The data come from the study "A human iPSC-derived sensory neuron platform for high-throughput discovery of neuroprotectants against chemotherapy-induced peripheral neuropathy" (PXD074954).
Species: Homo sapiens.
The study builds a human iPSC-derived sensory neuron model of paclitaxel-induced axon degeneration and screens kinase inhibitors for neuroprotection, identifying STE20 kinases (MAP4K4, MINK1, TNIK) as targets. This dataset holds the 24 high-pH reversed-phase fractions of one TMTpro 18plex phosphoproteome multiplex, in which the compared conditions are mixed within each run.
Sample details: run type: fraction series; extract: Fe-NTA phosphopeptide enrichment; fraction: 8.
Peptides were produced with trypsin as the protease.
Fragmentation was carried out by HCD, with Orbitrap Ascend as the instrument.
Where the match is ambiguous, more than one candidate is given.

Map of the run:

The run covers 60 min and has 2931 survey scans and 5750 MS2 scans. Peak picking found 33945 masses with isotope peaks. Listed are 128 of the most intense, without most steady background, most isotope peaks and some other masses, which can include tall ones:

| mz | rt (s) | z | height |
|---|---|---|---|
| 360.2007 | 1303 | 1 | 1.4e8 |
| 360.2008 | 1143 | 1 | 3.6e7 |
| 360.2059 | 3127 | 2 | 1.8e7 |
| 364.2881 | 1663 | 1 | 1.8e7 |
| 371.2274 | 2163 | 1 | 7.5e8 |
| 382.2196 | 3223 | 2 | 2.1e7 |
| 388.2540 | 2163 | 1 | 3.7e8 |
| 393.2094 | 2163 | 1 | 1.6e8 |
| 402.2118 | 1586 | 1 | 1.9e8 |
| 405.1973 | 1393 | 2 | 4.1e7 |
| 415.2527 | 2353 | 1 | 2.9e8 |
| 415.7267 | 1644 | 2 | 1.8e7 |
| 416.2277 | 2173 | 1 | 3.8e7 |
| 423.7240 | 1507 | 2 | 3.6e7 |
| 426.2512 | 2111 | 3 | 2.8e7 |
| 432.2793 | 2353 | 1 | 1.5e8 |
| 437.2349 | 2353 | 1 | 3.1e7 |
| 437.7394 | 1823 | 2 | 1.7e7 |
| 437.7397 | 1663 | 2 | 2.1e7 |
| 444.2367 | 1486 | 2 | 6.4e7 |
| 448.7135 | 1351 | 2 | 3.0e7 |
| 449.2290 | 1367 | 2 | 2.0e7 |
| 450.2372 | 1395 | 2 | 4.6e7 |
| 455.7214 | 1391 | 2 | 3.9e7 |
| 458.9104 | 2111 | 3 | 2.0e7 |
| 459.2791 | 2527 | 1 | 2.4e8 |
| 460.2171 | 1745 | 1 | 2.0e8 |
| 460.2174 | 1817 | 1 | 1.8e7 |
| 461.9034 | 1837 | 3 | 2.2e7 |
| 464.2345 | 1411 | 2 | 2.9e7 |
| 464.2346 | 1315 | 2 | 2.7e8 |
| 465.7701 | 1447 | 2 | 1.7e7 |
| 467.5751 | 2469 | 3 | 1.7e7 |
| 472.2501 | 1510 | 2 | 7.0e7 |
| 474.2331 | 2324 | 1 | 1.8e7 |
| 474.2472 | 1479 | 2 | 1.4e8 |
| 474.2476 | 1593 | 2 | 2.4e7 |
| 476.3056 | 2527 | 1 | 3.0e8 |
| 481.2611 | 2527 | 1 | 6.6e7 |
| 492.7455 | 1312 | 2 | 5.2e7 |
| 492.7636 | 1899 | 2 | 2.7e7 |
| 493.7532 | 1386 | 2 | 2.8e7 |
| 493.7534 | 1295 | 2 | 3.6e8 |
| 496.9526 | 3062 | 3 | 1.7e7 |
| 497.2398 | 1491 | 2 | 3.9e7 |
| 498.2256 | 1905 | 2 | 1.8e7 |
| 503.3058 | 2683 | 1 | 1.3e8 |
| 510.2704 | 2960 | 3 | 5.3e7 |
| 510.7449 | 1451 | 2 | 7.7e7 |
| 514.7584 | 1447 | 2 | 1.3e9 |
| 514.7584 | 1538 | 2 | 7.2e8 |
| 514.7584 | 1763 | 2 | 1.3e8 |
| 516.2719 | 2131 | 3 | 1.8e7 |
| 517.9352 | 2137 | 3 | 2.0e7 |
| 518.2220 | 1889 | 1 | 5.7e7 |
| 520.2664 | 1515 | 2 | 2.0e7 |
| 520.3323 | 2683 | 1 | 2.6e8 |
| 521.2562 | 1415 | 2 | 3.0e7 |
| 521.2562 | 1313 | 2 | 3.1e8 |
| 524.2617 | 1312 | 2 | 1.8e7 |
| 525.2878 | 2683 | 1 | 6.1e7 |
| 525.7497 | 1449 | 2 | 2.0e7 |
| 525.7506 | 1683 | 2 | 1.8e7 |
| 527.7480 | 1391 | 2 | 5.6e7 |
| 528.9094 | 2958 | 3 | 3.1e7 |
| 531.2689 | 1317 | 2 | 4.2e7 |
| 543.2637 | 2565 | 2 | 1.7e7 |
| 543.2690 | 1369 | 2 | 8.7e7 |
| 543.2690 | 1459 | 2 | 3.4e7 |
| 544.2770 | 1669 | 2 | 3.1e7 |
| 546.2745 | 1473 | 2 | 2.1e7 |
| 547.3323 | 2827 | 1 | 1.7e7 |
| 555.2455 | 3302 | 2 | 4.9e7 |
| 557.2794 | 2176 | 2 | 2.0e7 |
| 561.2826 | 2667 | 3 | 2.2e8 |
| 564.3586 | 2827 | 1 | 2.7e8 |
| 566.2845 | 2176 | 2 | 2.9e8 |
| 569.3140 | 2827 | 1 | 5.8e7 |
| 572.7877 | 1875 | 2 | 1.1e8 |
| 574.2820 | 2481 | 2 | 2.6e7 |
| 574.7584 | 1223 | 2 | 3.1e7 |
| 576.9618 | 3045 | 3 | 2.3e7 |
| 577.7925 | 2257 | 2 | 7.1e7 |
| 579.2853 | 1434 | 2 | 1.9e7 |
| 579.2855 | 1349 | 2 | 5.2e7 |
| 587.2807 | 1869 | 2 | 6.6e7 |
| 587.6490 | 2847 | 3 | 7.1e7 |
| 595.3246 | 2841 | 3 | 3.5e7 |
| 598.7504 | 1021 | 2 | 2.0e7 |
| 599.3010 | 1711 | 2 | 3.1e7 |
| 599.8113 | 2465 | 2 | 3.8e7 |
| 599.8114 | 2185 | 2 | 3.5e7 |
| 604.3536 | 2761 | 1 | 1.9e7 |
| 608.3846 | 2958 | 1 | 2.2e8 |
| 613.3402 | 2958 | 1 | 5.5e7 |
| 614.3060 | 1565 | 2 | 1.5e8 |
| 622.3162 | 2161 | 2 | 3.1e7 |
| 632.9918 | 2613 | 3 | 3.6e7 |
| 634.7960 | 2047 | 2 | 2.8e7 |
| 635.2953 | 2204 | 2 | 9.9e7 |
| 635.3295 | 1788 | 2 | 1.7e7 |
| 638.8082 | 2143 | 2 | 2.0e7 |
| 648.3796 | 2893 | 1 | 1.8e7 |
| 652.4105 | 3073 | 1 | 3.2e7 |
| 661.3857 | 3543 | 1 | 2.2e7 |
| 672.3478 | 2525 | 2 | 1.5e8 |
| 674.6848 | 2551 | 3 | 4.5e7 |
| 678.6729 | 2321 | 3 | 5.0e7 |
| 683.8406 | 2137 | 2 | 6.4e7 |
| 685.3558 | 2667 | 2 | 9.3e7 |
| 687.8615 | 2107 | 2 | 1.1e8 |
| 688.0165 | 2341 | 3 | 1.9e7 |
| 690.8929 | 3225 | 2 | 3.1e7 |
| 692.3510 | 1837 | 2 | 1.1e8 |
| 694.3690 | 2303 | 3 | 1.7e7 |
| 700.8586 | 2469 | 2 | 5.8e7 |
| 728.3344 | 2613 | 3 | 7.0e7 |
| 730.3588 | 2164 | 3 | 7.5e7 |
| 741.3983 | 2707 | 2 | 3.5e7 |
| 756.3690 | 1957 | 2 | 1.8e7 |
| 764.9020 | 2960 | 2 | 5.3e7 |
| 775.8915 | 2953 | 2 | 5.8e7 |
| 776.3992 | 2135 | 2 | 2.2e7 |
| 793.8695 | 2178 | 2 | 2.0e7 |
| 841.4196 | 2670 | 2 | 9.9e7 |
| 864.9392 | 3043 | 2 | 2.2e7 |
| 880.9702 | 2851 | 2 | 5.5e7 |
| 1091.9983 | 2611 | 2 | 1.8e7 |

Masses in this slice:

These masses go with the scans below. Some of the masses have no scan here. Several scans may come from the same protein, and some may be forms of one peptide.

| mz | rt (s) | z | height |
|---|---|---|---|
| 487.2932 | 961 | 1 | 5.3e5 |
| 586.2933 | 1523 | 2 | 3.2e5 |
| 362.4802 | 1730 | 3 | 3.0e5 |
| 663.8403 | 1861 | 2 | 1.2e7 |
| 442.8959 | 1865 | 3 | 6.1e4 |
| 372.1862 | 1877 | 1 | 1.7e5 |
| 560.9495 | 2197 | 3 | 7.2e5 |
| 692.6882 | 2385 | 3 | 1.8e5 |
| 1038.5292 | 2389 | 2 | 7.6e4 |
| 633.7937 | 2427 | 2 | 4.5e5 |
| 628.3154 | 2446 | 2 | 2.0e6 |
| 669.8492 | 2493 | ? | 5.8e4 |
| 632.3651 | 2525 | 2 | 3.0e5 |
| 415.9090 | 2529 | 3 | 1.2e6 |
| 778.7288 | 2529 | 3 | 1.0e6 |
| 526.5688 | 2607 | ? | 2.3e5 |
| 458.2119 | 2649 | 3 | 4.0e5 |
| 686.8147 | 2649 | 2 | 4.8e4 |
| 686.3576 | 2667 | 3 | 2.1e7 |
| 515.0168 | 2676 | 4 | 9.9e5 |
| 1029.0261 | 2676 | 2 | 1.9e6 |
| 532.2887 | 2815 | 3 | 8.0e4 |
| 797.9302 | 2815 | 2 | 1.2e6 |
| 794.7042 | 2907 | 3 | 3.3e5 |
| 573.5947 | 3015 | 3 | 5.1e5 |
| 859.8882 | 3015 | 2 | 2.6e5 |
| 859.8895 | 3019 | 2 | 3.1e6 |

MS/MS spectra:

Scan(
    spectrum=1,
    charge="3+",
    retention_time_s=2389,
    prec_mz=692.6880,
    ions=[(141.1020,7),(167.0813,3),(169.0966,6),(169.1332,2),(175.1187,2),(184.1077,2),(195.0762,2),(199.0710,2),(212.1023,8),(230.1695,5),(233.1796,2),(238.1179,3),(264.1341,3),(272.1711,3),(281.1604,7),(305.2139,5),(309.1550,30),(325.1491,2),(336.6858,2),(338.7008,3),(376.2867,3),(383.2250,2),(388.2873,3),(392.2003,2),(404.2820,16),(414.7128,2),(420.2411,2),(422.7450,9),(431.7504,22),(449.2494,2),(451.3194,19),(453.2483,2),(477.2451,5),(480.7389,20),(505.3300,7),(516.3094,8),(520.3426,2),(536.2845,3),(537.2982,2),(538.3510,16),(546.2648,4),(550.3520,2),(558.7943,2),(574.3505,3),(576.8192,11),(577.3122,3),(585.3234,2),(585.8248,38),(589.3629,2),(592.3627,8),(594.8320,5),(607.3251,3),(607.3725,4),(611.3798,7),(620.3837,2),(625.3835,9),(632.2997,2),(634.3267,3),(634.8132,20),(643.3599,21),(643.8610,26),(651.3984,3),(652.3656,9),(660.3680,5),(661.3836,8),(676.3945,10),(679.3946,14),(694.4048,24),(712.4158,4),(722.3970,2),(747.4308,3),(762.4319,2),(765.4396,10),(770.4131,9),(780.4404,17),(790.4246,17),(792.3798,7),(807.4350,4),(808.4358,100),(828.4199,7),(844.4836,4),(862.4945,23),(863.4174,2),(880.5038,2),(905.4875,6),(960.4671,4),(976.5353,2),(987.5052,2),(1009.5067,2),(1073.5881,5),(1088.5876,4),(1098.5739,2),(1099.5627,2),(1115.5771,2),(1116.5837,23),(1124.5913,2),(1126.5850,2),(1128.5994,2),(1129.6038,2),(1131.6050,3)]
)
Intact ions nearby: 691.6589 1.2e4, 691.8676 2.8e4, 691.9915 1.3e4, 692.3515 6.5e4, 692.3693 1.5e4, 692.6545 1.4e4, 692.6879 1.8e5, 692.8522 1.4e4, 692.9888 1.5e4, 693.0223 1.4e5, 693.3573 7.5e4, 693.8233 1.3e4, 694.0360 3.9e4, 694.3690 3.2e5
Assignment: (tmtpro)-VTSSEPPNPAS(ph)SSK(tmtpro) (strong); alternatively (tmtpro)-VTSSEPPNPASS(ph)SK(tmtpro) (very weak)
The doubt is over which residue is modified.
From: UBX domain-containing protein 4 (UBXN4, Q92575)
Marked peaks, assuming the first: 808.4358 (b5), 585.8248 (y9-H3PO4²⁺), 309.1550 (int(PPN)), 694.4048 (y4-H3PO4), 1116.5837 (b8), 862.4945 (y6-H3PO4), 431.7504 (y6-H3PO4²⁺), 634.8132 (y9²⁺), 480.7389 (y6²⁺), 451.3194 (y1), 780.4404 (a5), 790.4246 (b5-H2O), 404.2820 (b1), 538.3510 (y2), 679.3946 (b4), 765.4396 (y5-H3PO4), 625.3835 (y3), 212.1023 (int(PN)), 661.3836 (b4-H2O), 592.3627 (b3), 141.1020 (int(PA-CO)), 792.3798 (y4), 505.3300 (b2), 169.0966 (int(PA)), 905.4875 (b6), 305.2139 (tag ion), 1073.5881 (y8-H3PO4), 477.2451 (int(PPNPA)), 960.4671 (y6), 607.3725 (y3-H2O), 1088.5876 (a8), 376.2867 (a1), 651.3984 (a4), 574.3505 (b3-H2O), 1098.5739 (b8-H2O), 537.2982 (y8-H3PO4²⁺), 976.5353 (y7-H3PO4), 383.2250 (y5-H3PO4²⁺), 863.4174 (y5), 184.1077 (int(PN-CO)), 520.3426 (y2-H2O), 1099.5627 (b8-NH3)

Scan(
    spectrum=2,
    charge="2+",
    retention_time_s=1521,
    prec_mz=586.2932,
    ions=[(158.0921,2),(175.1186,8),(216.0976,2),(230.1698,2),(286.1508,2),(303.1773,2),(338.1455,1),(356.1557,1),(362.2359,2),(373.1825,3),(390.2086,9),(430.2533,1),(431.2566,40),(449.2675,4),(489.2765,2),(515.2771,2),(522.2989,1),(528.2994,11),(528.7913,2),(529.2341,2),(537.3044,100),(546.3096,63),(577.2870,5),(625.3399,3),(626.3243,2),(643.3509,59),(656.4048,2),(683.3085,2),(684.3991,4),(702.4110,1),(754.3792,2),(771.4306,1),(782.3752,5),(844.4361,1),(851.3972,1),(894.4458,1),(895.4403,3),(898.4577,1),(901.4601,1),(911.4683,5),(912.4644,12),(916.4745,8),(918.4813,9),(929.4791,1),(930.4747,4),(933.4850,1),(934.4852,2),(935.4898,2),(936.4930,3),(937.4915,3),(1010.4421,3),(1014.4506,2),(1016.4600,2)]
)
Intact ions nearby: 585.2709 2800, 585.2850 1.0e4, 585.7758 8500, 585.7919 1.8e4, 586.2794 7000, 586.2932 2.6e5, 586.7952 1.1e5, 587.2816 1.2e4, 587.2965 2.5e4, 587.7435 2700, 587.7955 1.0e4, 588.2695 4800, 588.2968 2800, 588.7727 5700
Assignment: (tmtpro)-GS(ph)PGVSQR (very strong)
From: TBC1 domain family member 1 (TBC1D1, Q86TI0)
Marked peaks: 537.3044 (precursor-H3PO4²⁺), 643.3509 (y6), 431.2566 (b2-H3PO4), 390.2086 (y3), 175.1186 (y1), 577.2870 (precursor-H2O²⁺), 782.3752 (b5), 684.3991 (b5-H3PO4), 625.3399 (y6-H2O), 373.1825 (y3-NH3), 754.3792 (a5), 683.3085 (b4), 303.1773 (y2), 626.3243 (y6-NH3), 216.0976 (int(SQ)), 489.2765 (y4), 529.2341 (b2), 286.1508 (y2-NH3), 158.0921 (y1-NH3), 362.2359 (b1), 851.3972 (b6-H2O), 771.4306 (b6-H3PO4)

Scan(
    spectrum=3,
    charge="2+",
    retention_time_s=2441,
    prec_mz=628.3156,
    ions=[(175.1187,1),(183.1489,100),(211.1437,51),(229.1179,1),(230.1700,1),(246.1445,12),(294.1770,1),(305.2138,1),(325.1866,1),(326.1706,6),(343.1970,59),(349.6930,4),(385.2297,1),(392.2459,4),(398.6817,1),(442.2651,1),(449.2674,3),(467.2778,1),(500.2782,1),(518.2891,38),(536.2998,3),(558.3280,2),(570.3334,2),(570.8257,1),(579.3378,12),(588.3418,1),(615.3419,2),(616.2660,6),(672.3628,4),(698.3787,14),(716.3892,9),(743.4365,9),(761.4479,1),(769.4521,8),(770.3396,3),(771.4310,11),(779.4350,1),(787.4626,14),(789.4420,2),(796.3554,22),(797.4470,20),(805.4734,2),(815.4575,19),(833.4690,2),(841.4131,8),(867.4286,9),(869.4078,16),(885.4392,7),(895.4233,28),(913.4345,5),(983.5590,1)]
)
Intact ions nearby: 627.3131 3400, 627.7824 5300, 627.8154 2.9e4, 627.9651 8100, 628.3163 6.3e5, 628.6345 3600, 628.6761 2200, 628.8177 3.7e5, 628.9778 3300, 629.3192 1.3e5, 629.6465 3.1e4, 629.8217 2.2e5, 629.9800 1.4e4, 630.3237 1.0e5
Assignment: (tmtpro)-SGS(ph)PTVPIN (very strong)
From: Isoform Delta 12 of Calcium/calmodulin-dependent protein kinase type II subunit delta (CAMK2D, Q13557-12)
Marked peaks: 183.1489 (int(PI-CO)), 343.1970 (y3), 211.1437 (int(PI)), 518.2891 (b3-H3PO4), 895.4233 (b6-H2O), 796.3554 (b5-H2O), 815.4575 (b6-H3PO4), 246.1445 (y2), 716.3892 (b5-H3PO4), 885.4392 (a6), 326.1706 (y3-NH3), 616.2660 (b3), 913.4345 (b6), 392.2459 (b1), 449.2674 (b2), 615.3419 (b4-H3PO4), 305.2138 (tag ion), 229.1179 (y2-NH3), 325.1866 (y3-H2O), 442.2651 (y4)

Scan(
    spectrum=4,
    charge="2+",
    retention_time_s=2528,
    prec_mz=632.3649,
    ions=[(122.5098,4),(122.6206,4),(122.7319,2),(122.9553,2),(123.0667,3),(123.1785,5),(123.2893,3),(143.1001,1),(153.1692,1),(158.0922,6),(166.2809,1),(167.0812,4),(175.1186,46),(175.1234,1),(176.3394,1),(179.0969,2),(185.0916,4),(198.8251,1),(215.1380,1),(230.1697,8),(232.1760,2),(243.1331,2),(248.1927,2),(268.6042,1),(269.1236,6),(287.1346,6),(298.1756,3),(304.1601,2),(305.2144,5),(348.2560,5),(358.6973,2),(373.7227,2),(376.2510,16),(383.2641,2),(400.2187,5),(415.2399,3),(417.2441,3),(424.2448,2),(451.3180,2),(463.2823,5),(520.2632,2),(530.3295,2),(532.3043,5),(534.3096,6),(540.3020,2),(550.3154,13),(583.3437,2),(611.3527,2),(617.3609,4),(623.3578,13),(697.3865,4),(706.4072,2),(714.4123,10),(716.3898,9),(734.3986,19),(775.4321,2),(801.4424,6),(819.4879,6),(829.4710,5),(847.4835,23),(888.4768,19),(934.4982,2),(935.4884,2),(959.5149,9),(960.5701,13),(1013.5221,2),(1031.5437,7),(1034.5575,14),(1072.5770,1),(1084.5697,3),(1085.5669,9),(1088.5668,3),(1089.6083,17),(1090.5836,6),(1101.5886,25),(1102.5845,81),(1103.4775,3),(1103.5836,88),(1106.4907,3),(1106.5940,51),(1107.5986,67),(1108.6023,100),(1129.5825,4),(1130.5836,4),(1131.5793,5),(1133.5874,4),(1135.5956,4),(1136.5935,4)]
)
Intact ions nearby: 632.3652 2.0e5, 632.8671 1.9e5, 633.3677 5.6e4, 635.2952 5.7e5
Assignment: (tmtpro)-ASSPSLIER (very strong)
From: Uncharacterized protein C1orf226 (C1orf226, A1L170)
Marked peaks: 175.1186 (y1), 847.4835 (b6), 888.4768 (y8), 734.3986 (b5), 1089.6083 (b8), 376.2510 (b1), 550.3154 (b3), 960.5701 (b7), 623.3578 (precursor-H2O²⁺), 714.4123 (y6), 716.3898 (b5-H2O), 819.4879 (a6), 287.1346 (y2-NH3), 801.4424 (y7), 158.0922 (y1-NH3), 532.3043 (b3-H2O), 400.2187 (y3-NH3), 305.2144 (tag ion), 463.2823 (b2), 348.2560 (a1), 829.4710 (b6-H2O), 697.3865 (y6-NH3), 617.3609 (y5), 298.1756 (int(PSL)), 417.2441 (y3), 530.3295 (y4), 304.1601 (y2), 540.3020 (int(PSLIE)), 706.4072 (a5)

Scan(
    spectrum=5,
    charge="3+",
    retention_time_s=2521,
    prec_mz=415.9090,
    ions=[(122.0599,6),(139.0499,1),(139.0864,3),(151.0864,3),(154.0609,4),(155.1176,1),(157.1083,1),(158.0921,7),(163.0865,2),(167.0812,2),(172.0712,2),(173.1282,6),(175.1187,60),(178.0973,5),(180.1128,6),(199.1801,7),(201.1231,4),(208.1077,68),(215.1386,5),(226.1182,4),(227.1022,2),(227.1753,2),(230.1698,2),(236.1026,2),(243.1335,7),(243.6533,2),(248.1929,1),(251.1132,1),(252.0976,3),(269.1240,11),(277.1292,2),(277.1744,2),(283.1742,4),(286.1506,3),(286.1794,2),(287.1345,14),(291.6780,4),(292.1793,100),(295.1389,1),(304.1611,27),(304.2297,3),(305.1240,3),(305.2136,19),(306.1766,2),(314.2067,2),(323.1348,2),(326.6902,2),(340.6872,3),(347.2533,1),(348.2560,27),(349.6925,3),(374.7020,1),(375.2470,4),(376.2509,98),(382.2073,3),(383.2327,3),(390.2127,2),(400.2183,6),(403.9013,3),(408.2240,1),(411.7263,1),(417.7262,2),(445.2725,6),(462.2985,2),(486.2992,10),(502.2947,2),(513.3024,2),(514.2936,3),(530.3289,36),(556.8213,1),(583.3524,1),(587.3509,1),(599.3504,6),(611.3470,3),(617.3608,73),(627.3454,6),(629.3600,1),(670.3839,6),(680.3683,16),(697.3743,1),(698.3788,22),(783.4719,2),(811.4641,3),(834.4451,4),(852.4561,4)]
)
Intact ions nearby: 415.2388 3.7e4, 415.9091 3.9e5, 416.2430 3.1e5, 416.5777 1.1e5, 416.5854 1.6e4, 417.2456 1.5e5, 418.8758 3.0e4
Relative to scan 4, this peptide measures about 18.01 Da lighter. Recurring here: scan 4's b1, y1, y2, y4 and y5. Moved by the same mass: scan 4's b2 to 445.2725.
Assignment: (tmtpro)-AS(-h2o)SPSLIER (moderate); alternatively (tmtpro)-ASS(-h2o)PSLIER (very weak)
The doubt is over which residue is modified.
From: Uncharacterized protein C1orf226 (C1orf226, A1L170)
Marked peaks, assuming the first: 376.2509 (b1), 617.3608 (y5), 175.1187 (y1), 530.3289 (y4), 304.1611 (y2), 348.2560 (a1), 698.3788 (b5-H2O), 305.2136 (tag ion), 287.1345 (y2-NH3), 158.0921 (y1-NH3), 243.1335 (int(IE)), 199.1801 (int(LI-CO)), 599.3504 (y5-H2O), 400.2183 (y3-NH3), 173.1282 (int(SL-CO)), 445.2725 (b2), 215.1386 (int(IE-CO)), 852.4561 (y8-H2O), 201.1231 (int(SL)), 514.2936 (b3-H2O), 811.4641 (b6-H2O), 286.1506 (y2-H2O), 611.3470 (b4-H2O), 513.3024 (y4-NH3), 314.2067 (int(SLI)), 227.1753 (int(LI)), 157.1083 (y1-H2O), 629.3600 (b4)

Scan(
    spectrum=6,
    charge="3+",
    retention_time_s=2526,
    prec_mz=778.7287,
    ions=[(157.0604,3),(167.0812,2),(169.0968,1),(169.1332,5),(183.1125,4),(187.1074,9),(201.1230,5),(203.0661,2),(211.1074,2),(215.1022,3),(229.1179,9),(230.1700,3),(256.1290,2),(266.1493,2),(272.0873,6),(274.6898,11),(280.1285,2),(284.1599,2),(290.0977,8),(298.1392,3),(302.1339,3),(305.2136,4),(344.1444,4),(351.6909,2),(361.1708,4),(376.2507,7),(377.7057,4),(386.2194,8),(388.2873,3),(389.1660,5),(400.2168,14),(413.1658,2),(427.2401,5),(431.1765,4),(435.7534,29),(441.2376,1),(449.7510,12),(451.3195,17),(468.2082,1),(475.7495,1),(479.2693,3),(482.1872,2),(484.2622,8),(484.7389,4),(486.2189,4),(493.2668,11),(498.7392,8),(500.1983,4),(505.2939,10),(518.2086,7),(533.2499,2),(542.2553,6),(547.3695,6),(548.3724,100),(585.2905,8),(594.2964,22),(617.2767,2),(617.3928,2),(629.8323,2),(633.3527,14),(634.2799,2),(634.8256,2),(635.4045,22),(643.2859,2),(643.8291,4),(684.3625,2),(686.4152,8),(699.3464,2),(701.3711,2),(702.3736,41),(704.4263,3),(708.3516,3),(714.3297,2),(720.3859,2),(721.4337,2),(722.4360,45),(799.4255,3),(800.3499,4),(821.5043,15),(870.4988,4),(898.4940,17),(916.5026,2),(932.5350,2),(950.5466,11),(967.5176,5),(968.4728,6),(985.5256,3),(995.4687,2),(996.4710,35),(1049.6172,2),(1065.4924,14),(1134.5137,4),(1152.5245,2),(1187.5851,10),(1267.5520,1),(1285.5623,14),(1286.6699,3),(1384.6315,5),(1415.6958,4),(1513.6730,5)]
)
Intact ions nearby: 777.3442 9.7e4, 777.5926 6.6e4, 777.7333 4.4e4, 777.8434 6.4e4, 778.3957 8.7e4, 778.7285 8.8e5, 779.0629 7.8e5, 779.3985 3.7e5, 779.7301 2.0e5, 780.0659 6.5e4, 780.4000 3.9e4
Assignment: (tmtpro)-AEQS(ph)PVSSDVEVSSPK(tmtpro) (very strong)
From: Zinc finger protein 423 (ZNF423, Q2M1K9)
Marked peaks: 548.3724 (y2), 722.4360 (y4), 702.3736 (b4-H3PO4), 996.4710 (b6), 635.4045 (y3), 451.3195 (y1), 898.4940 (b6-H3PO4), 821.5043 (y5), 1065.4924 (b7-H2O), 633.3527 (b3), 1285.5623 (b9), 274.6898 (y2²⁺), 950.5466 (y6), 505.2939 (b2), 1187.5851 (b9-H3PO4), 229.1179 (int(VE)), 187.1074 (int(VS)), 585.2905 (int(PVSSDV)), 290.0977 (int(SSD)), 376.2507 (b1), 968.4728 (a6), 272.0873 (int(SSD-H2O)), 389.1660 (int(VSSD)), 201.1230 (int(VE-CO)), 1384.6315 (b10), 1513.6730 (b11), 486.2189 (int(PVSSD)), 431.1765 (int(SDVE)), 305.2136 (tag ion), 344.1444 (int(DVE)), 1415.6958 (b11-H3PO4), 800.3499 (b4), 985.5256 (b7-H3PO4), 704.4263 (y4-H2O), 799.4255 (b5-H3PO4), 302.1339 (int(SDV)), 215.1022 (int(DV)), 617.3928 (y3-H2O), 211.1074 (int(VE-H2O)), 932.5350 (y6-H2O), 1152.5245 (b8-H2O), 284.1599 (int(PVS)), 1049.6172 (y7), 266.1493 (int(PVS-H2O)), 203.0661 (int(SD)), 169.0968 (int(VS-H2O)), 1267.5520 (b9-H2O)

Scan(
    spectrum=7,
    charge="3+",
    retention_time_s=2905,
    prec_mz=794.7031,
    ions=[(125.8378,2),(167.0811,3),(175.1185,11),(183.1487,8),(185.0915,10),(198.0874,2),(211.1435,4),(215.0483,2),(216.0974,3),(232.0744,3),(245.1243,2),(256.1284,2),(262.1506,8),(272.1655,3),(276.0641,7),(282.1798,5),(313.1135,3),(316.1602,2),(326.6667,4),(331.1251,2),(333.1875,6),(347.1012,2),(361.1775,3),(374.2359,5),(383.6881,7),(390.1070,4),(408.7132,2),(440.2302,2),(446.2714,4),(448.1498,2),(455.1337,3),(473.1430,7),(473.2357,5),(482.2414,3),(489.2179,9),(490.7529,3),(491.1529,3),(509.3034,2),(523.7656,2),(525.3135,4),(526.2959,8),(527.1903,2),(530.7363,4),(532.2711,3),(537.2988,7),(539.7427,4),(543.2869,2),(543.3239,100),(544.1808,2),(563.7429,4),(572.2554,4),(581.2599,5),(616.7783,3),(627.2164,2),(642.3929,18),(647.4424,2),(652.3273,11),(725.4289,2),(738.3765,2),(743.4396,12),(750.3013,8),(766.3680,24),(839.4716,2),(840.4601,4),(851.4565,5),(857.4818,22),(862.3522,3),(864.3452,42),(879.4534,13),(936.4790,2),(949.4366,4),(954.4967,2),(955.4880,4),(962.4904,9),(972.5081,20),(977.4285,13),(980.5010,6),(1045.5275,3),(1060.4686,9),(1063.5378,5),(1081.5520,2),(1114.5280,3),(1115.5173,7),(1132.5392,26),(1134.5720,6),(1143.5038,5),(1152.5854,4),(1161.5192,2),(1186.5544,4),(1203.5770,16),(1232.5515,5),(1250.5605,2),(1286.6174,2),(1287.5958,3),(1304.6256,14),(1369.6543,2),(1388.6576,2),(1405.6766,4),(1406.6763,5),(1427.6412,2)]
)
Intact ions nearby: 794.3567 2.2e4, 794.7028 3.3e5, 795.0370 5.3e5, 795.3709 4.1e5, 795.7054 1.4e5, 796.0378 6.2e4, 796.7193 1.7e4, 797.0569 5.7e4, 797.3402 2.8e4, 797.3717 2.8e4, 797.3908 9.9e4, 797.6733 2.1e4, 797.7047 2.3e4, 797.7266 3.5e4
Assignment: (tmtpro)-S(ph)YDNLTTAC(cam)DNTVPLASR (very strong)
From: Phosphatidylinositol-3,5-bisphosphate 3-phosphatase MTMR3 (MTMR3, Q13615)
Marked peaks: 543.3239 (y5), 864.3452 (b4), 1132.5392 (y10), 766.3680 (b4-H3PO4), 857.4818 (y8), 972.5081 (y9), 642.3929 (y6), 1203.5770 (y11), 1304.6256 (y12), 977.4285 (b5), 879.4534 (b5-H3PO4), 743.4396 (y7), 652.3273 (b3-H3PO4), 175.1185 (y1), 1060.4686 (b6-H2O), 262.1506 (y2), 183.1487 (int(PL-CO)), 750.3013 (b3), 526.2959 (y5-NH3), 1115.5173 (y10-NH3), 537.2988 (b2-H3PO4), 276.0641 (int(C(cam)D)), 333.1875 (y3), 980.5010 (b6-H3PO4), 1406.6763 (y13 isotope), 282.1798 (int(PLA)), 1232.5515 (b8-H2O), 1405.6766 (y13), 390.1070 (int(C(cam)DN)), 211.1435 (int(PL)), 955.4880 (y9-NH3), 525.3135 (y5-H2O), 446.2714 (y4), 840.4601 (y8-NH3), 1186.5544 (y11-NH3), 1152.5854 (b8-H3PO4), 949.4366 (a5), 313.1135 (int(DNT-H2O)), 232.0744 (int(AC(cam))), 491.1529 (int(C(cam)DNT)), 1287.5958 (y12-NH3), 1114.5280 (y10-H2O), 272.1655 (y5²⁺), 216.0974 (int(NT)), 725.4289 (y7-H2O), 954.4967 (y9-H2O), 316.1602 (y3-NH3), 331.1251 (int(DNT)), 1286.6174 (y12-H2O), 1161.5192 (b7-H2O), 347.1012 (int(AC(cam)D)), 839.4716 (y8-H2O), 448.1498 (int(TAC(cam)D)), 198.0874 (int(NT-H2O)), 1388.6576 (y13-NH3), 1250.5605 (b8), 245.1243 (y2-NH3), 1081.5520 (b7-H3PO4), 1427.6412 (b10-H3PO4)

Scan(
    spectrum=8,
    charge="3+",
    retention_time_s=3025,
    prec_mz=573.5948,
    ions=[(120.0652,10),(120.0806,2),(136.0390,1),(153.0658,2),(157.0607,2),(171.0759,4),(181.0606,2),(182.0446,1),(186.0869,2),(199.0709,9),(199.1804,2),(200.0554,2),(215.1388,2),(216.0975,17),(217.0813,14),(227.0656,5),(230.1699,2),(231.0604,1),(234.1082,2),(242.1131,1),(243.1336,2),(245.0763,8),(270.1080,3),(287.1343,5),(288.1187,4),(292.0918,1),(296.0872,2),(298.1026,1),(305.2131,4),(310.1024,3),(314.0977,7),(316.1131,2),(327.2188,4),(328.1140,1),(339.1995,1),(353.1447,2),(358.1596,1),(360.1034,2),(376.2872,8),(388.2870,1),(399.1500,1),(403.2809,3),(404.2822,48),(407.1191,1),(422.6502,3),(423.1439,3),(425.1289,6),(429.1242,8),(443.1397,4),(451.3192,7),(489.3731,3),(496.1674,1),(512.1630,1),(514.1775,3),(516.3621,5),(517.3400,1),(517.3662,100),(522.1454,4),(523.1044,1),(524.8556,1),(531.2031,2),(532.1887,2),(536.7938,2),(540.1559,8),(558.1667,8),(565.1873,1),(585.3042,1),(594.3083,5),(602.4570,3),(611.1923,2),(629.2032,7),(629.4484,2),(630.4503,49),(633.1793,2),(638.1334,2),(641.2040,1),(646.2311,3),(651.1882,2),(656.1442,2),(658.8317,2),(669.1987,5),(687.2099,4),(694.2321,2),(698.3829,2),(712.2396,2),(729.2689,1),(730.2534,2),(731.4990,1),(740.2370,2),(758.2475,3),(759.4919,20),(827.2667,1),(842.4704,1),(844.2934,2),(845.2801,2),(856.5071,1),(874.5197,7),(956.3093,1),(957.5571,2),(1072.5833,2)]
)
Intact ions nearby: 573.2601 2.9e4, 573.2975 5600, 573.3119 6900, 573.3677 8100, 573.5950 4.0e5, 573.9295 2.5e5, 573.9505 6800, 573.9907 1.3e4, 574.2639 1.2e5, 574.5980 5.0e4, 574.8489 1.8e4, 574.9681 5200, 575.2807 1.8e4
Assignment: (tmtpro)-VLIEDT(ph)DDEANT (very strong)
From: Solute carrier family 53 member 1 (XPR1, Q9UBH6)
Marked peaks: 517.3662 (b2), 630.4503 (b3), 404.2822 (b1), 759.4919 (b4), 216.0975 (y2-H2O), 217.0813 (y2-NH3), 120.0652 (y1), 376.2872 (a1), 245.0763 (int(ED)), 874.5197 (b5), 227.0656 (int(ED-H2O)), 287.1343 (y3-H2O), 305.2131 (tag ion), 288.1187 (y3-NH3), 489.3731 (a2), 646.2311 (y6-H2O), 602.4570 (a3), 316.1131 (int(DEA)), 360.1034 (int(DDE)), 234.1082 (y2), 1072.5833 (b7-H3PO4), 243.1336 (int(IE)), 531.2031 (y5-H2O), 186.0869 (int(AN)), 957.5571 (b6-H3PO4), 215.1388 (int(IE-CO)), 532.1887 (y5-NH3), 231.0604 (int(DD)), 731.4990 (a4), 856.5071 (b5-H2O), 358.1596 (int(IED)), 298.1026 (int(DEA-H2O))

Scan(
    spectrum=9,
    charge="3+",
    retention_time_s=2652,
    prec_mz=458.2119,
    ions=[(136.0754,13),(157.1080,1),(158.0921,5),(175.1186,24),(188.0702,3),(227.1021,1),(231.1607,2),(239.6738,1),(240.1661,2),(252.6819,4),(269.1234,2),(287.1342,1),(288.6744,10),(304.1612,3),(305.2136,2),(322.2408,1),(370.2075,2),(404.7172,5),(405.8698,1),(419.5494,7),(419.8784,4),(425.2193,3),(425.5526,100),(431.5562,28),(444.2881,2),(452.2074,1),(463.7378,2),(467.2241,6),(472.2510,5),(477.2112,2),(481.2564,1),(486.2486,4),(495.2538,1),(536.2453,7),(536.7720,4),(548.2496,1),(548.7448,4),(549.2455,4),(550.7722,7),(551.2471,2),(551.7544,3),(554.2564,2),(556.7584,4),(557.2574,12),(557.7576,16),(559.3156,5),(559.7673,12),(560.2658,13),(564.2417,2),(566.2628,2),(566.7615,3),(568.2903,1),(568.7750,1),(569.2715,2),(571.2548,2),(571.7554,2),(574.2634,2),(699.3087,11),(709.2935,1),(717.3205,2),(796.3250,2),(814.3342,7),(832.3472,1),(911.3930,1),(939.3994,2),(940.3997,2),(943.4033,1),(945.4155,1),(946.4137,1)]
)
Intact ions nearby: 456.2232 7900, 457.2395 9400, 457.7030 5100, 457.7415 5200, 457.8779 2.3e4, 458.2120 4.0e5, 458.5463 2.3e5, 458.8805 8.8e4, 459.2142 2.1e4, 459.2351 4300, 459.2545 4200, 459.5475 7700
Assignment: (tmtpro)-RDYS(ph)YER (very strong)
From: Protein PRRC2A (PRRC2A, P48634)
Marked peaks: 425.5526 (precursor-H3PO4³⁺), 175.1186 (y1), 136.0754 (imm Y), 699.3087 (y5-H3PO4), 288.6744 (b2²⁺), 536.2453 (y4-H3PO4), 550.7722 (b6-H3PO4²⁺), 814.3342 (y6-H3PO4), 467.2241 (y3), 404.7172 (b4-H3PO4²⁺), 158.0921 (y1-NH3), 559.3156 (b2-NH3), 486.2486 (b5-H3PO4²⁺), 304.1612 (y2), 231.1607 (b1²⁺), 370.2075 (b3²⁺), 305.2136 (tag ion), 452.2074 (precursor-H2O³⁺), 287.1342 (y2-NH3), 157.1080 (y1-H2O)

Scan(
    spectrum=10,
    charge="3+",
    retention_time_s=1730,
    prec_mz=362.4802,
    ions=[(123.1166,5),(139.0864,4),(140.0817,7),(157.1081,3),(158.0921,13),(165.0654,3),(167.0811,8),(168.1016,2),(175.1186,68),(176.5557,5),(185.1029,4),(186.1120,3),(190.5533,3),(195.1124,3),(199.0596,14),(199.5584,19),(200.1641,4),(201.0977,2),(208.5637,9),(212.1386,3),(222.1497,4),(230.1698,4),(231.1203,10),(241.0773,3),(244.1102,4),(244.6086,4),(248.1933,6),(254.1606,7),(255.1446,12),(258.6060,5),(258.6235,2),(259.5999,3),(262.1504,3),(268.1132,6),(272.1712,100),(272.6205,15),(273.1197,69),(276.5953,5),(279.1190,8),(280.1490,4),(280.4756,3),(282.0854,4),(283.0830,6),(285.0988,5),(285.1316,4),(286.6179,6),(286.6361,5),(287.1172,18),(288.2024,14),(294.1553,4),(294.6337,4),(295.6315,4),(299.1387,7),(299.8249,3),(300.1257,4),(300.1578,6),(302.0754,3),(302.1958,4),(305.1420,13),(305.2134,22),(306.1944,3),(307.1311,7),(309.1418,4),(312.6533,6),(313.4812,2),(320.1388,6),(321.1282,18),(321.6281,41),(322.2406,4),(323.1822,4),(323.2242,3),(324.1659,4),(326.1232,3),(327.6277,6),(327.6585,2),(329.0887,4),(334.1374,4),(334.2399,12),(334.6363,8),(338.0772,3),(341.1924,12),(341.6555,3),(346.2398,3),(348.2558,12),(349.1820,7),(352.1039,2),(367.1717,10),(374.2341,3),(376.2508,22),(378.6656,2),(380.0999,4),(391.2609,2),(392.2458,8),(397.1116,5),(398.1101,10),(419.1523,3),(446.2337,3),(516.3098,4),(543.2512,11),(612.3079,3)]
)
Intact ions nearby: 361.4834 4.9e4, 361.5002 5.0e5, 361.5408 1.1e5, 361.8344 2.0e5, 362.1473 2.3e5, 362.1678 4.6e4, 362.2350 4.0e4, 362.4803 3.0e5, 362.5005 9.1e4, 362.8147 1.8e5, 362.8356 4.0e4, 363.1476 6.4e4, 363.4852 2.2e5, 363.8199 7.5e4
Assignment: no reliable match

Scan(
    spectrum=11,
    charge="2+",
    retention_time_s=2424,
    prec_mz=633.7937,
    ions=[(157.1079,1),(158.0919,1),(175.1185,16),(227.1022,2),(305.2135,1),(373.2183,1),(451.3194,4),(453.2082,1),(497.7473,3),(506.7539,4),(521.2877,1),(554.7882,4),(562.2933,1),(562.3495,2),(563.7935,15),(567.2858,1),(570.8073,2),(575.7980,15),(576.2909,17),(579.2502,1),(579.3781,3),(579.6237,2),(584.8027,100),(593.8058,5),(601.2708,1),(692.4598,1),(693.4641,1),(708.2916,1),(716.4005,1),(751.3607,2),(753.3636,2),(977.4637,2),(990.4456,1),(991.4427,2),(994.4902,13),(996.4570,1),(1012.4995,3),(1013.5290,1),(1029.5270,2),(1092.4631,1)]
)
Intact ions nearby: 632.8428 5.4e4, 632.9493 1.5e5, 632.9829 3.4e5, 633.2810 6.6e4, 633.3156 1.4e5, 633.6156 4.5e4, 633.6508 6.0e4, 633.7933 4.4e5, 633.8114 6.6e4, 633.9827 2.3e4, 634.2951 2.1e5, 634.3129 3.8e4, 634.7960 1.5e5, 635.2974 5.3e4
Assignment: (tmtpro)-REGS(ph)YDR (moderate)
From: Nuclear receptor coactivator 5 (NCOA5, Q9HCD5), if the peptide is right
Marked peaks: 584.8027 (precursor-H3PO4²⁺), 175.1185 (y1), 994.4902 (b6-H3PO4), 497.7473 (b6-H3PO4²⁺), 716.4005 (b4-H3PO4), 158.0919 (y1-NH3), 305.2135 (tag ion), 157.1079 (y1-H2O), 453.2082 (y3), 1092.4631 (b6), 579.2502 (y5-H3PO4), 708.2916 (y6-H3PO4)

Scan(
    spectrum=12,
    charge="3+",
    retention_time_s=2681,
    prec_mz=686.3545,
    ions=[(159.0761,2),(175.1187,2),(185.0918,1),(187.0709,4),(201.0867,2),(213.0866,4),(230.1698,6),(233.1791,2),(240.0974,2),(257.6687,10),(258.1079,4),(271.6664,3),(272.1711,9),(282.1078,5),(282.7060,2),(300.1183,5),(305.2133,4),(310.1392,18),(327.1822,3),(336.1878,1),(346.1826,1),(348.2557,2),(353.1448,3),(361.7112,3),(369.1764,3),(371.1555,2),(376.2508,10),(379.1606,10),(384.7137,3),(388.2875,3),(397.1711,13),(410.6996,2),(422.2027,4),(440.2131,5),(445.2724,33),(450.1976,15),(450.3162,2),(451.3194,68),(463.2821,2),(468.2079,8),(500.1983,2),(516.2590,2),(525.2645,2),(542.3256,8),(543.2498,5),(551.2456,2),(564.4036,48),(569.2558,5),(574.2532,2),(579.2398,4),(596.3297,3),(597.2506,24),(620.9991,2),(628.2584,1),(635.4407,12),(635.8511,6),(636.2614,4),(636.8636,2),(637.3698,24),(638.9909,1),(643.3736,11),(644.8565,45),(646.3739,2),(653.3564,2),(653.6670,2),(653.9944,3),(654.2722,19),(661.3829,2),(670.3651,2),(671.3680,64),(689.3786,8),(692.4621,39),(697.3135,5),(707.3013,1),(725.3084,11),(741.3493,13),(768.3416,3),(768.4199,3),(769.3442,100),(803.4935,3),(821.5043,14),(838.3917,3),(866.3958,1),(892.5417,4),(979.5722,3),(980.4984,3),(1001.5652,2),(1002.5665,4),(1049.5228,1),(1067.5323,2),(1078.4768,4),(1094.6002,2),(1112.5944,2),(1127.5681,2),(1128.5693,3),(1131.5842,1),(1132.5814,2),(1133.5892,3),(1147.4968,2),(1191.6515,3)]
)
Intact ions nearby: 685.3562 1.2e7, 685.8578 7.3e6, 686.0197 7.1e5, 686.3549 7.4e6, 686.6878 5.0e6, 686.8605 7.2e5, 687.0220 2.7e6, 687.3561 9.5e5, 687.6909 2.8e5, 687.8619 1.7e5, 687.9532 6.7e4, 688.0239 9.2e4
Assignment: (tmtpro)-AS(ph)PEPPDSAEGALK(tmtpro) (very strong)
From: Probable E3 ubiquitin-protein ligase IRF2BPL (IRF2BPL, Q9H1B7)
Marked peaks: 769.3442 (b4), 451.3194 (y1), 671.3680 (b4-H3PO4), 564.4036 (y2), 644.8565 (y10²⁺), 692.4621 (y4), 445.2724 (b2-H3PO4), 597.2506 (int(PPDSAE)), 310.1392 (int(PPD)), 821.5043 (y5), 397.1711 (int(PPDS)), 741.3493 (a4), 635.4407 (y3), 376.2508 (b1), 468.2079 (int(PPDSA)), 542.3256 (b3-H3PO4), 635.8511 (y10-H2O²⁺), 543.2498 (b2), 300.1183 (int(PDS)), 282.1078 (int(PDS-H2O)), 258.1079 (int(AEG)), 213.0866 (int(PD)), 305.2133 (tag ion), 892.5417 (y6), 187.0709 (int(EG)), 1078.4768 (b7), 979.5722 (y7), 803.4935 (y5-H2O), 768.4199 (b5-H3PO4), 980.4984 (b7-H3PO4), 1191.6515 (y9), 596.3297 (y9²⁺), 500.1983 (int(PDSAE)), 348.2557 (a1), 1094.6002 (y8), 371.1555 (int(PDSA)), 159.0761 (int(SA)), 201.0867 (int(AE)), 282.7060 (y2²⁺), 1067.5323 (b8-H3PO4), 240.0974 (int(AEG-H2O)), 1147.4968 (b8-H2O), 866.3958 (b5), 185.0918 (int(PD-CO))

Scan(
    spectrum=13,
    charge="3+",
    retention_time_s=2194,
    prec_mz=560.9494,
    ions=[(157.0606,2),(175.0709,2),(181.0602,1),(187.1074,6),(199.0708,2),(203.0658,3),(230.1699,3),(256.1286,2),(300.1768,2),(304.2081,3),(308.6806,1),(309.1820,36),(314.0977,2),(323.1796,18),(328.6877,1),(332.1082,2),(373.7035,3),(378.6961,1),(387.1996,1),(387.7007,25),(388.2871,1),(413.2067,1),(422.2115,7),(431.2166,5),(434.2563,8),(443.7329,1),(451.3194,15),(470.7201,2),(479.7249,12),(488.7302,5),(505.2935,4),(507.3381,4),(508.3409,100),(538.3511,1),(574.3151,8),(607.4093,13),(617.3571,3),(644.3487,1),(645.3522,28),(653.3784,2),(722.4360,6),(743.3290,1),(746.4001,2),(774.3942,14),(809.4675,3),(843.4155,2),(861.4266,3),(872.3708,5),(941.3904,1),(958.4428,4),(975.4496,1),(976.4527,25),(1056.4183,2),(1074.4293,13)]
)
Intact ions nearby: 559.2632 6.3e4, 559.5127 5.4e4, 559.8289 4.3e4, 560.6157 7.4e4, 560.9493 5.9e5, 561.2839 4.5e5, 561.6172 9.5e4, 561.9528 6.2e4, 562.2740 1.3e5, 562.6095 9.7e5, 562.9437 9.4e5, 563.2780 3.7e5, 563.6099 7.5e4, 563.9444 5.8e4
Assignment: (tmtpro)-EAS(ph)AESDVGK(tmtpro) (very strong)
From: Protein ITPRID2 (ITPRID2, P28290)
Marked peaks: 508.3409 (y2), 645.3522 (b4-H3PO4), 976.4527 (b7-H3PO4), 451.3194 (y1), 774.3942 (b5-H3PO4), 1074.4293 (b7), 607.4093 (y3), 574.3151 (b3-H3PO4), 434.2563 (b1), 722.4360 (y4), 872.3708 (b5), 505.2935 (b2), 809.4675 (y5), 203.0658 (int(SD)), 861.4266 (b6-H3PO4), 304.2081 (y3²⁺), 314.0977 (int(ESD-H2O)), 1056.4183 (b7-H2O), 332.1082 (int(ESD)), 175.0709 (int(SD-CO)), 941.3904 (b6-H2O), 743.3290 (b4)

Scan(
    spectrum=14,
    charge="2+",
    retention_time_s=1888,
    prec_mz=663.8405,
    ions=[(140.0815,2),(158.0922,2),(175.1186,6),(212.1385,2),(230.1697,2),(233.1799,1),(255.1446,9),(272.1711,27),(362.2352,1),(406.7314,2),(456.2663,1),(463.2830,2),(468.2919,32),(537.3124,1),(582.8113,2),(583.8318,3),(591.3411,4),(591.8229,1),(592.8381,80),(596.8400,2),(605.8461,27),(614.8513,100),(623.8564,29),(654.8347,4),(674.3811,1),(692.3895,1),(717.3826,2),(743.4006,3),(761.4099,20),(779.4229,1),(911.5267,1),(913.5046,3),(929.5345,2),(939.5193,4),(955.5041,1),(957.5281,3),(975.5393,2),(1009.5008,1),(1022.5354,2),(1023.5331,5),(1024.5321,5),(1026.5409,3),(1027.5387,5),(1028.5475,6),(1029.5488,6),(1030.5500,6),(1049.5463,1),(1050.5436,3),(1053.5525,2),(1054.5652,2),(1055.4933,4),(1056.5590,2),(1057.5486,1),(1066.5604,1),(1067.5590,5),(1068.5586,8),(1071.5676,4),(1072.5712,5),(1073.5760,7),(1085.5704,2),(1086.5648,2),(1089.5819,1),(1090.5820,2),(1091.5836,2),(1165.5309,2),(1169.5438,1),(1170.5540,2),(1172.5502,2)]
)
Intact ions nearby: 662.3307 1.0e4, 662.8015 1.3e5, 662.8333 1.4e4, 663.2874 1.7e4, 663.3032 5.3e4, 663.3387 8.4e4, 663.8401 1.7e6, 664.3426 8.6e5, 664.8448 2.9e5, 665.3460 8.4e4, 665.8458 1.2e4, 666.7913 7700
Assignment: (tmtpro)-GTQTS(ph)PVPR (very strong)
From: Zinc finger protein 423 (ZNF423, Q2M1K9)
Marked peaks: 614.8513 (precursor-H3PO4²⁺), 468.2919 (y4), 272.1711 (y2), 761.4099 (b5-H3PO4), 255.1446 (y2-NH3), 175.1186 (y1), 591.3411 (b3), 654.8347 (precursor-H2O²⁺), 957.5281 (b7-H3PO4), 463.2830 (b2), 158.0922 (y1-NH3), 362.2352 (b1), 692.3895 (b4), 537.3124 (y5-H3PO4), 674.3811 (b4-H2O)

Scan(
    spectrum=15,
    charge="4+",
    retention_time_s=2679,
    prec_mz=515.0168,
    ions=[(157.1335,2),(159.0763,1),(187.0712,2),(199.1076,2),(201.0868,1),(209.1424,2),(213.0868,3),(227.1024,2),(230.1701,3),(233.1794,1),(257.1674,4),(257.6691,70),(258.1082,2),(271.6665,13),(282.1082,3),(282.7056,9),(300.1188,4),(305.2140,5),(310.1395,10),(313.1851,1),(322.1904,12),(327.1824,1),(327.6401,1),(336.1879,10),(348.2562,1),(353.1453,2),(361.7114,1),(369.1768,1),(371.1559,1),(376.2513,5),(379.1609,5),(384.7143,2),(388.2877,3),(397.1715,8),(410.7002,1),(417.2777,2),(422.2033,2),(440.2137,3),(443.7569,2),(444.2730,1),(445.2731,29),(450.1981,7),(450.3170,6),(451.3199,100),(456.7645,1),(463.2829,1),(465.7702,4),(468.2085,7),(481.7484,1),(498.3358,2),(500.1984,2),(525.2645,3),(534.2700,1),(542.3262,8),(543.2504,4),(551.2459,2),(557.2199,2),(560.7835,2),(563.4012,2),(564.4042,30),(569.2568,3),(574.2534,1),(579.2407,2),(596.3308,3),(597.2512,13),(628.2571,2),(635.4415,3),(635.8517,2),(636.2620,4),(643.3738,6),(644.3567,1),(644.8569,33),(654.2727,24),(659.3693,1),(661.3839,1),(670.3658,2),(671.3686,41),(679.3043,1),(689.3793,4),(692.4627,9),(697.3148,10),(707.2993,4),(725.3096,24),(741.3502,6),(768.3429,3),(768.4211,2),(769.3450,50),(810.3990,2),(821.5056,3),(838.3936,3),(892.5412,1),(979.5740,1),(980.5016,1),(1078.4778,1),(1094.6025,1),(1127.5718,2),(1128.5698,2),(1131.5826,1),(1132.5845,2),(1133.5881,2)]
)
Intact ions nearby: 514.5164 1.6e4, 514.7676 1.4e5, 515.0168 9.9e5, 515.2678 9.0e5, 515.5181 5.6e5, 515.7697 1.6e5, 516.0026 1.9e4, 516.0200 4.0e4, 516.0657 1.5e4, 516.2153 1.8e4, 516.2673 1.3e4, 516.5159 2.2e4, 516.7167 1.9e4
Same neutral mass as scan 12, at another charge and at about the same time. Recurring here: scan 12's y3, y4, y5, y6, y7, y8, y9²⁺ and y10²⁺.
Assignment: (tmtpro)-AS(ph)PEPPDSAEGALK(tmtpro) (very strong)
From: Probable E3 ubiquitin-protein ligase IRF2BPL (IRF2BPL, Q9H1B7)
Marked peaks: 451.3199 (y1), 769.3450 (b4), 671.3686 (b4-H3PO4), 644.8569 (y10²⁺), 564.4042 (y2), 445.2731 (b2-H3PO4), 597.2512 (int(PPDSAE)), 310.1395 (int(PPD)), 282.7056 (y2²⁺), 692.4627 (y4), 397.1715 (int(PPDS)), 542.3262 (b3-H3PO4), 468.2085 (int(PPDSA)), 741.3502 (a4), 376.2513 (b1), 305.2140 (tag ion), 543.2504 (b2), 300.1188 (int(PDS)), 213.0868 (int(PD)), 596.3308 (y9²⁺), 635.4415 (y3), 821.5056 (y5), 282.1082 (int(PDS-H2O)), 635.8517 (y10-H2O²⁺), 227.1024 (int(PE)), 199.1076 (int(PE-CO)), 187.0712 (int(EG)), 258.1082 (int(AEG)), 768.4211 (b5-H3PO4), 557.2199 (int(PDSAEG)), 500.1984 (int(PDSAE)), 201.0868 (int(AE)), 348.2562 (a1), 371.1559 (int(PDSA)), 892.5412 (y6), 979.5740 (y7), 159.0763 (int(SA)), 1078.4778 (b7), 980.5016 (b7-H3PO4), 1094.6025 (y8)

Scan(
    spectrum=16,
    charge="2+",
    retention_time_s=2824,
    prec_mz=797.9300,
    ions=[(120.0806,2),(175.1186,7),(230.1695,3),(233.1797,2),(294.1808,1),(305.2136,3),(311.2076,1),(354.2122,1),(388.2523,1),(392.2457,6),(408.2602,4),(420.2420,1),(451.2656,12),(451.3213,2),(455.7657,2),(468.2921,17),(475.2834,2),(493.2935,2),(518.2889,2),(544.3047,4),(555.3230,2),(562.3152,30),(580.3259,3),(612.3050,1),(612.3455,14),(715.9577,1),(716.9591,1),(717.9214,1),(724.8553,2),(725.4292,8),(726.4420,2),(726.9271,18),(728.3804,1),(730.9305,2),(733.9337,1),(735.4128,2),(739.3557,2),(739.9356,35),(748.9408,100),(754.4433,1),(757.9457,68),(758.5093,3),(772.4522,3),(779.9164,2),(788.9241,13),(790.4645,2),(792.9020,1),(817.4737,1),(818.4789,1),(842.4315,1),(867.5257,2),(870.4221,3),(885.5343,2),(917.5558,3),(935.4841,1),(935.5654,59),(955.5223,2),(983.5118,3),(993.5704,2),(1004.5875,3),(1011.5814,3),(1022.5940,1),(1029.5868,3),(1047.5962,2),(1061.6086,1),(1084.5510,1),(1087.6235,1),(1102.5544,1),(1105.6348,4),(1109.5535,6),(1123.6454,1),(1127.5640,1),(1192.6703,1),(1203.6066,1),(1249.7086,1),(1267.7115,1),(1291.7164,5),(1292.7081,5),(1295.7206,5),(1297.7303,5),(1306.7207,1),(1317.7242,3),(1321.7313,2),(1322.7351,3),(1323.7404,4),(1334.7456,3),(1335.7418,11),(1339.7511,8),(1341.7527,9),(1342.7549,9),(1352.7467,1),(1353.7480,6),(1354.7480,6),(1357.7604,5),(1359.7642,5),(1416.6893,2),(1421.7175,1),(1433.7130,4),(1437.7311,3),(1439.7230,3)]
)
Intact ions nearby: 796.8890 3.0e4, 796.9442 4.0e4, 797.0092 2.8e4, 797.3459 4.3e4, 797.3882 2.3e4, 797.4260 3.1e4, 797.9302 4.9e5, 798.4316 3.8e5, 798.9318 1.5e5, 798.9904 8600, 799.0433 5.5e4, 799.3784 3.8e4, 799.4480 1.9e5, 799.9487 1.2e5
Assignment: (tmtpro)-STS(ph)PIIGSPPVR (very strong)
From: Protein PAT1 homolog 1 (PATL1, Q86TB9)
Marked peaks: 748.9408 (precursor-H3PO4²⁺), 935.5654 (y9), 562.3152 (b3-H3PO4), 468.2921 (y4), 612.3455 (y6), 788.9241 (precursor-H2O²⁺), 451.2656 (y4-NH3), 725.4292 (y7), 175.1186 (y1), 1109.5535 (b8-H2O), 392.2457 (b1), 1105.6348 (y11-H3PO4), 1004.5875 (y10-H3PO4), 772.4522 (b5-H3PO4), 305.2136 (tag ion), 1029.5868 (b8-H3PO4), 870.4221 (b5), 917.5558 (y9-H2O), 983.5118 (b6), 555.3230 (y5), 493.2935 (b2), 885.5343 (b6-H3PO4), 955.5223 (a6), 475.2834 (b2-H2O), 354.2122 (y3-NH3), 842.4315 (a5), 1127.5640 (b8), 294.1808 (int(PPV)), 1084.5510 (y10-H2O), 1203.6066 (y11), 1102.5544 (y10)

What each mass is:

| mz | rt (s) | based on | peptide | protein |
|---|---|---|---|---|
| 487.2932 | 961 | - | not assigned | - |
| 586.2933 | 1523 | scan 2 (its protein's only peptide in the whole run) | (tmtpro)-GS(ph)PGVSQR | TBC1D1 (rests on one peptide) |
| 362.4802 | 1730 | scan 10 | not assigned | - |
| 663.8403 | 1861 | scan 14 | (tmtpro)-GTQTS(ph)PVPR | ZNF423 |
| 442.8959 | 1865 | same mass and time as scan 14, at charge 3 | (tmtpro)-GTQTS(ph)PVPR | ZNF423 |
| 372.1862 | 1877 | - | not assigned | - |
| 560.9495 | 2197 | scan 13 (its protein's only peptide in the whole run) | (tmtpro)-EAS(ph)AESDVGK(tmtpro) | ITPRID2 (rests on one peptide) |
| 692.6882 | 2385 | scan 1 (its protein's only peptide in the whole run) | (tmtpro)-VTSSEPPNPAS(ph)SSK(tmtpro) (site uncertain) | UBXN4 (rests on one peptide) |
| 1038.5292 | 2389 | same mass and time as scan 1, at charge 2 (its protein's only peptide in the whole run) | (tmtpro)-VTSSEPPNPAS(ph)SSK(tmtpro) (site uncertain) | UBXN4 (rests on one peptide) |
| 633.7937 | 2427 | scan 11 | (tmtpro)-REGS(ph)YDR (uncertain) | NCOA5, if the peptide is right |
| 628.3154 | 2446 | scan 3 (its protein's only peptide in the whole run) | (tmtpro)-SGS(ph)PTVPIN | CAMK2D (rests on one peptide) |
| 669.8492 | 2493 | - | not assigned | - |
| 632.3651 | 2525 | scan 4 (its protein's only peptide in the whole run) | (tmtpro)-ASSPSLIER | C1orf226 (rests on one peptide) |
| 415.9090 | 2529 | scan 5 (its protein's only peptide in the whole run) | (tmtpro)-AS(-h2o)SPSLIER (site uncertain) | C1orf226 (rests on one peptide) |
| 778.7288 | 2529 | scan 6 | (tmtpro)-AEQS(ph)PVSSDVEVSSPK(tmtpro) | ZNF423 |
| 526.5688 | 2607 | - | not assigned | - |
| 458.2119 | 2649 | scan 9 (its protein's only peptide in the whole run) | (tmtpro)-RDYS(ph)YER | PRRC2A (rests on one peptide) |
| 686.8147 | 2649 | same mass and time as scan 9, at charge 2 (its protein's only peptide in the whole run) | (tmtpro)-RDYS(ph)YER | PRRC2A (rests on one peptide) |
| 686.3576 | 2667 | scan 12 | (tmtpro)-AS(ph)PEPPDSAEGALK(tmtpro) | IRF2BPL |
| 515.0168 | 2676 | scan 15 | (tmtpro)-AS(ph)PEPPDSAEGALK(tmtpro) | IRF2BPL |
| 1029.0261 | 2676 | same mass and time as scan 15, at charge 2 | (tmtpro)-AS(ph)PEPPDSAEGALK(tmtpro) | IRF2BPL |
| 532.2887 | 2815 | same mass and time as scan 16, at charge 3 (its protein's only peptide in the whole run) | (tmtpro)-STS(ph)PIIGSPPVR | PATL1 (rests on one peptide) |
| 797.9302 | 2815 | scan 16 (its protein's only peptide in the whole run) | (tmtpro)-STS(ph)PIIGSPPVR | PATL1 (rests on one peptide) |
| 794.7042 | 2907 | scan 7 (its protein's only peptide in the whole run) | (tmtpro)-S(ph)YDNLTTAC(cam)DNTVPLASR | MTMR3 (rests on one peptide) |
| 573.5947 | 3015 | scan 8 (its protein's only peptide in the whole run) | (tmtpro)-VLIEDT(ph)DDEANT | XPR1 (rests on one peptide) |
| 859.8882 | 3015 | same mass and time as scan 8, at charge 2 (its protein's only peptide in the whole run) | (tmtpro)-VLIEDT(ph)DDEANT | XPR1 (rests on one peptide) |
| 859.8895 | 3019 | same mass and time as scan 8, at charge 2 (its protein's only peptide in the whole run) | (tmtpro)-VLIEDT(ph)DDEANT | XPR1 (rests on one peptide) |

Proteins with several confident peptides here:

- Scans 6 and 14: 2 peptides of Zinc finger protein 423 (ZNF423, Q2M1K9). These scans cover residues 601-616 and 1156-1164 of its 1284 residues.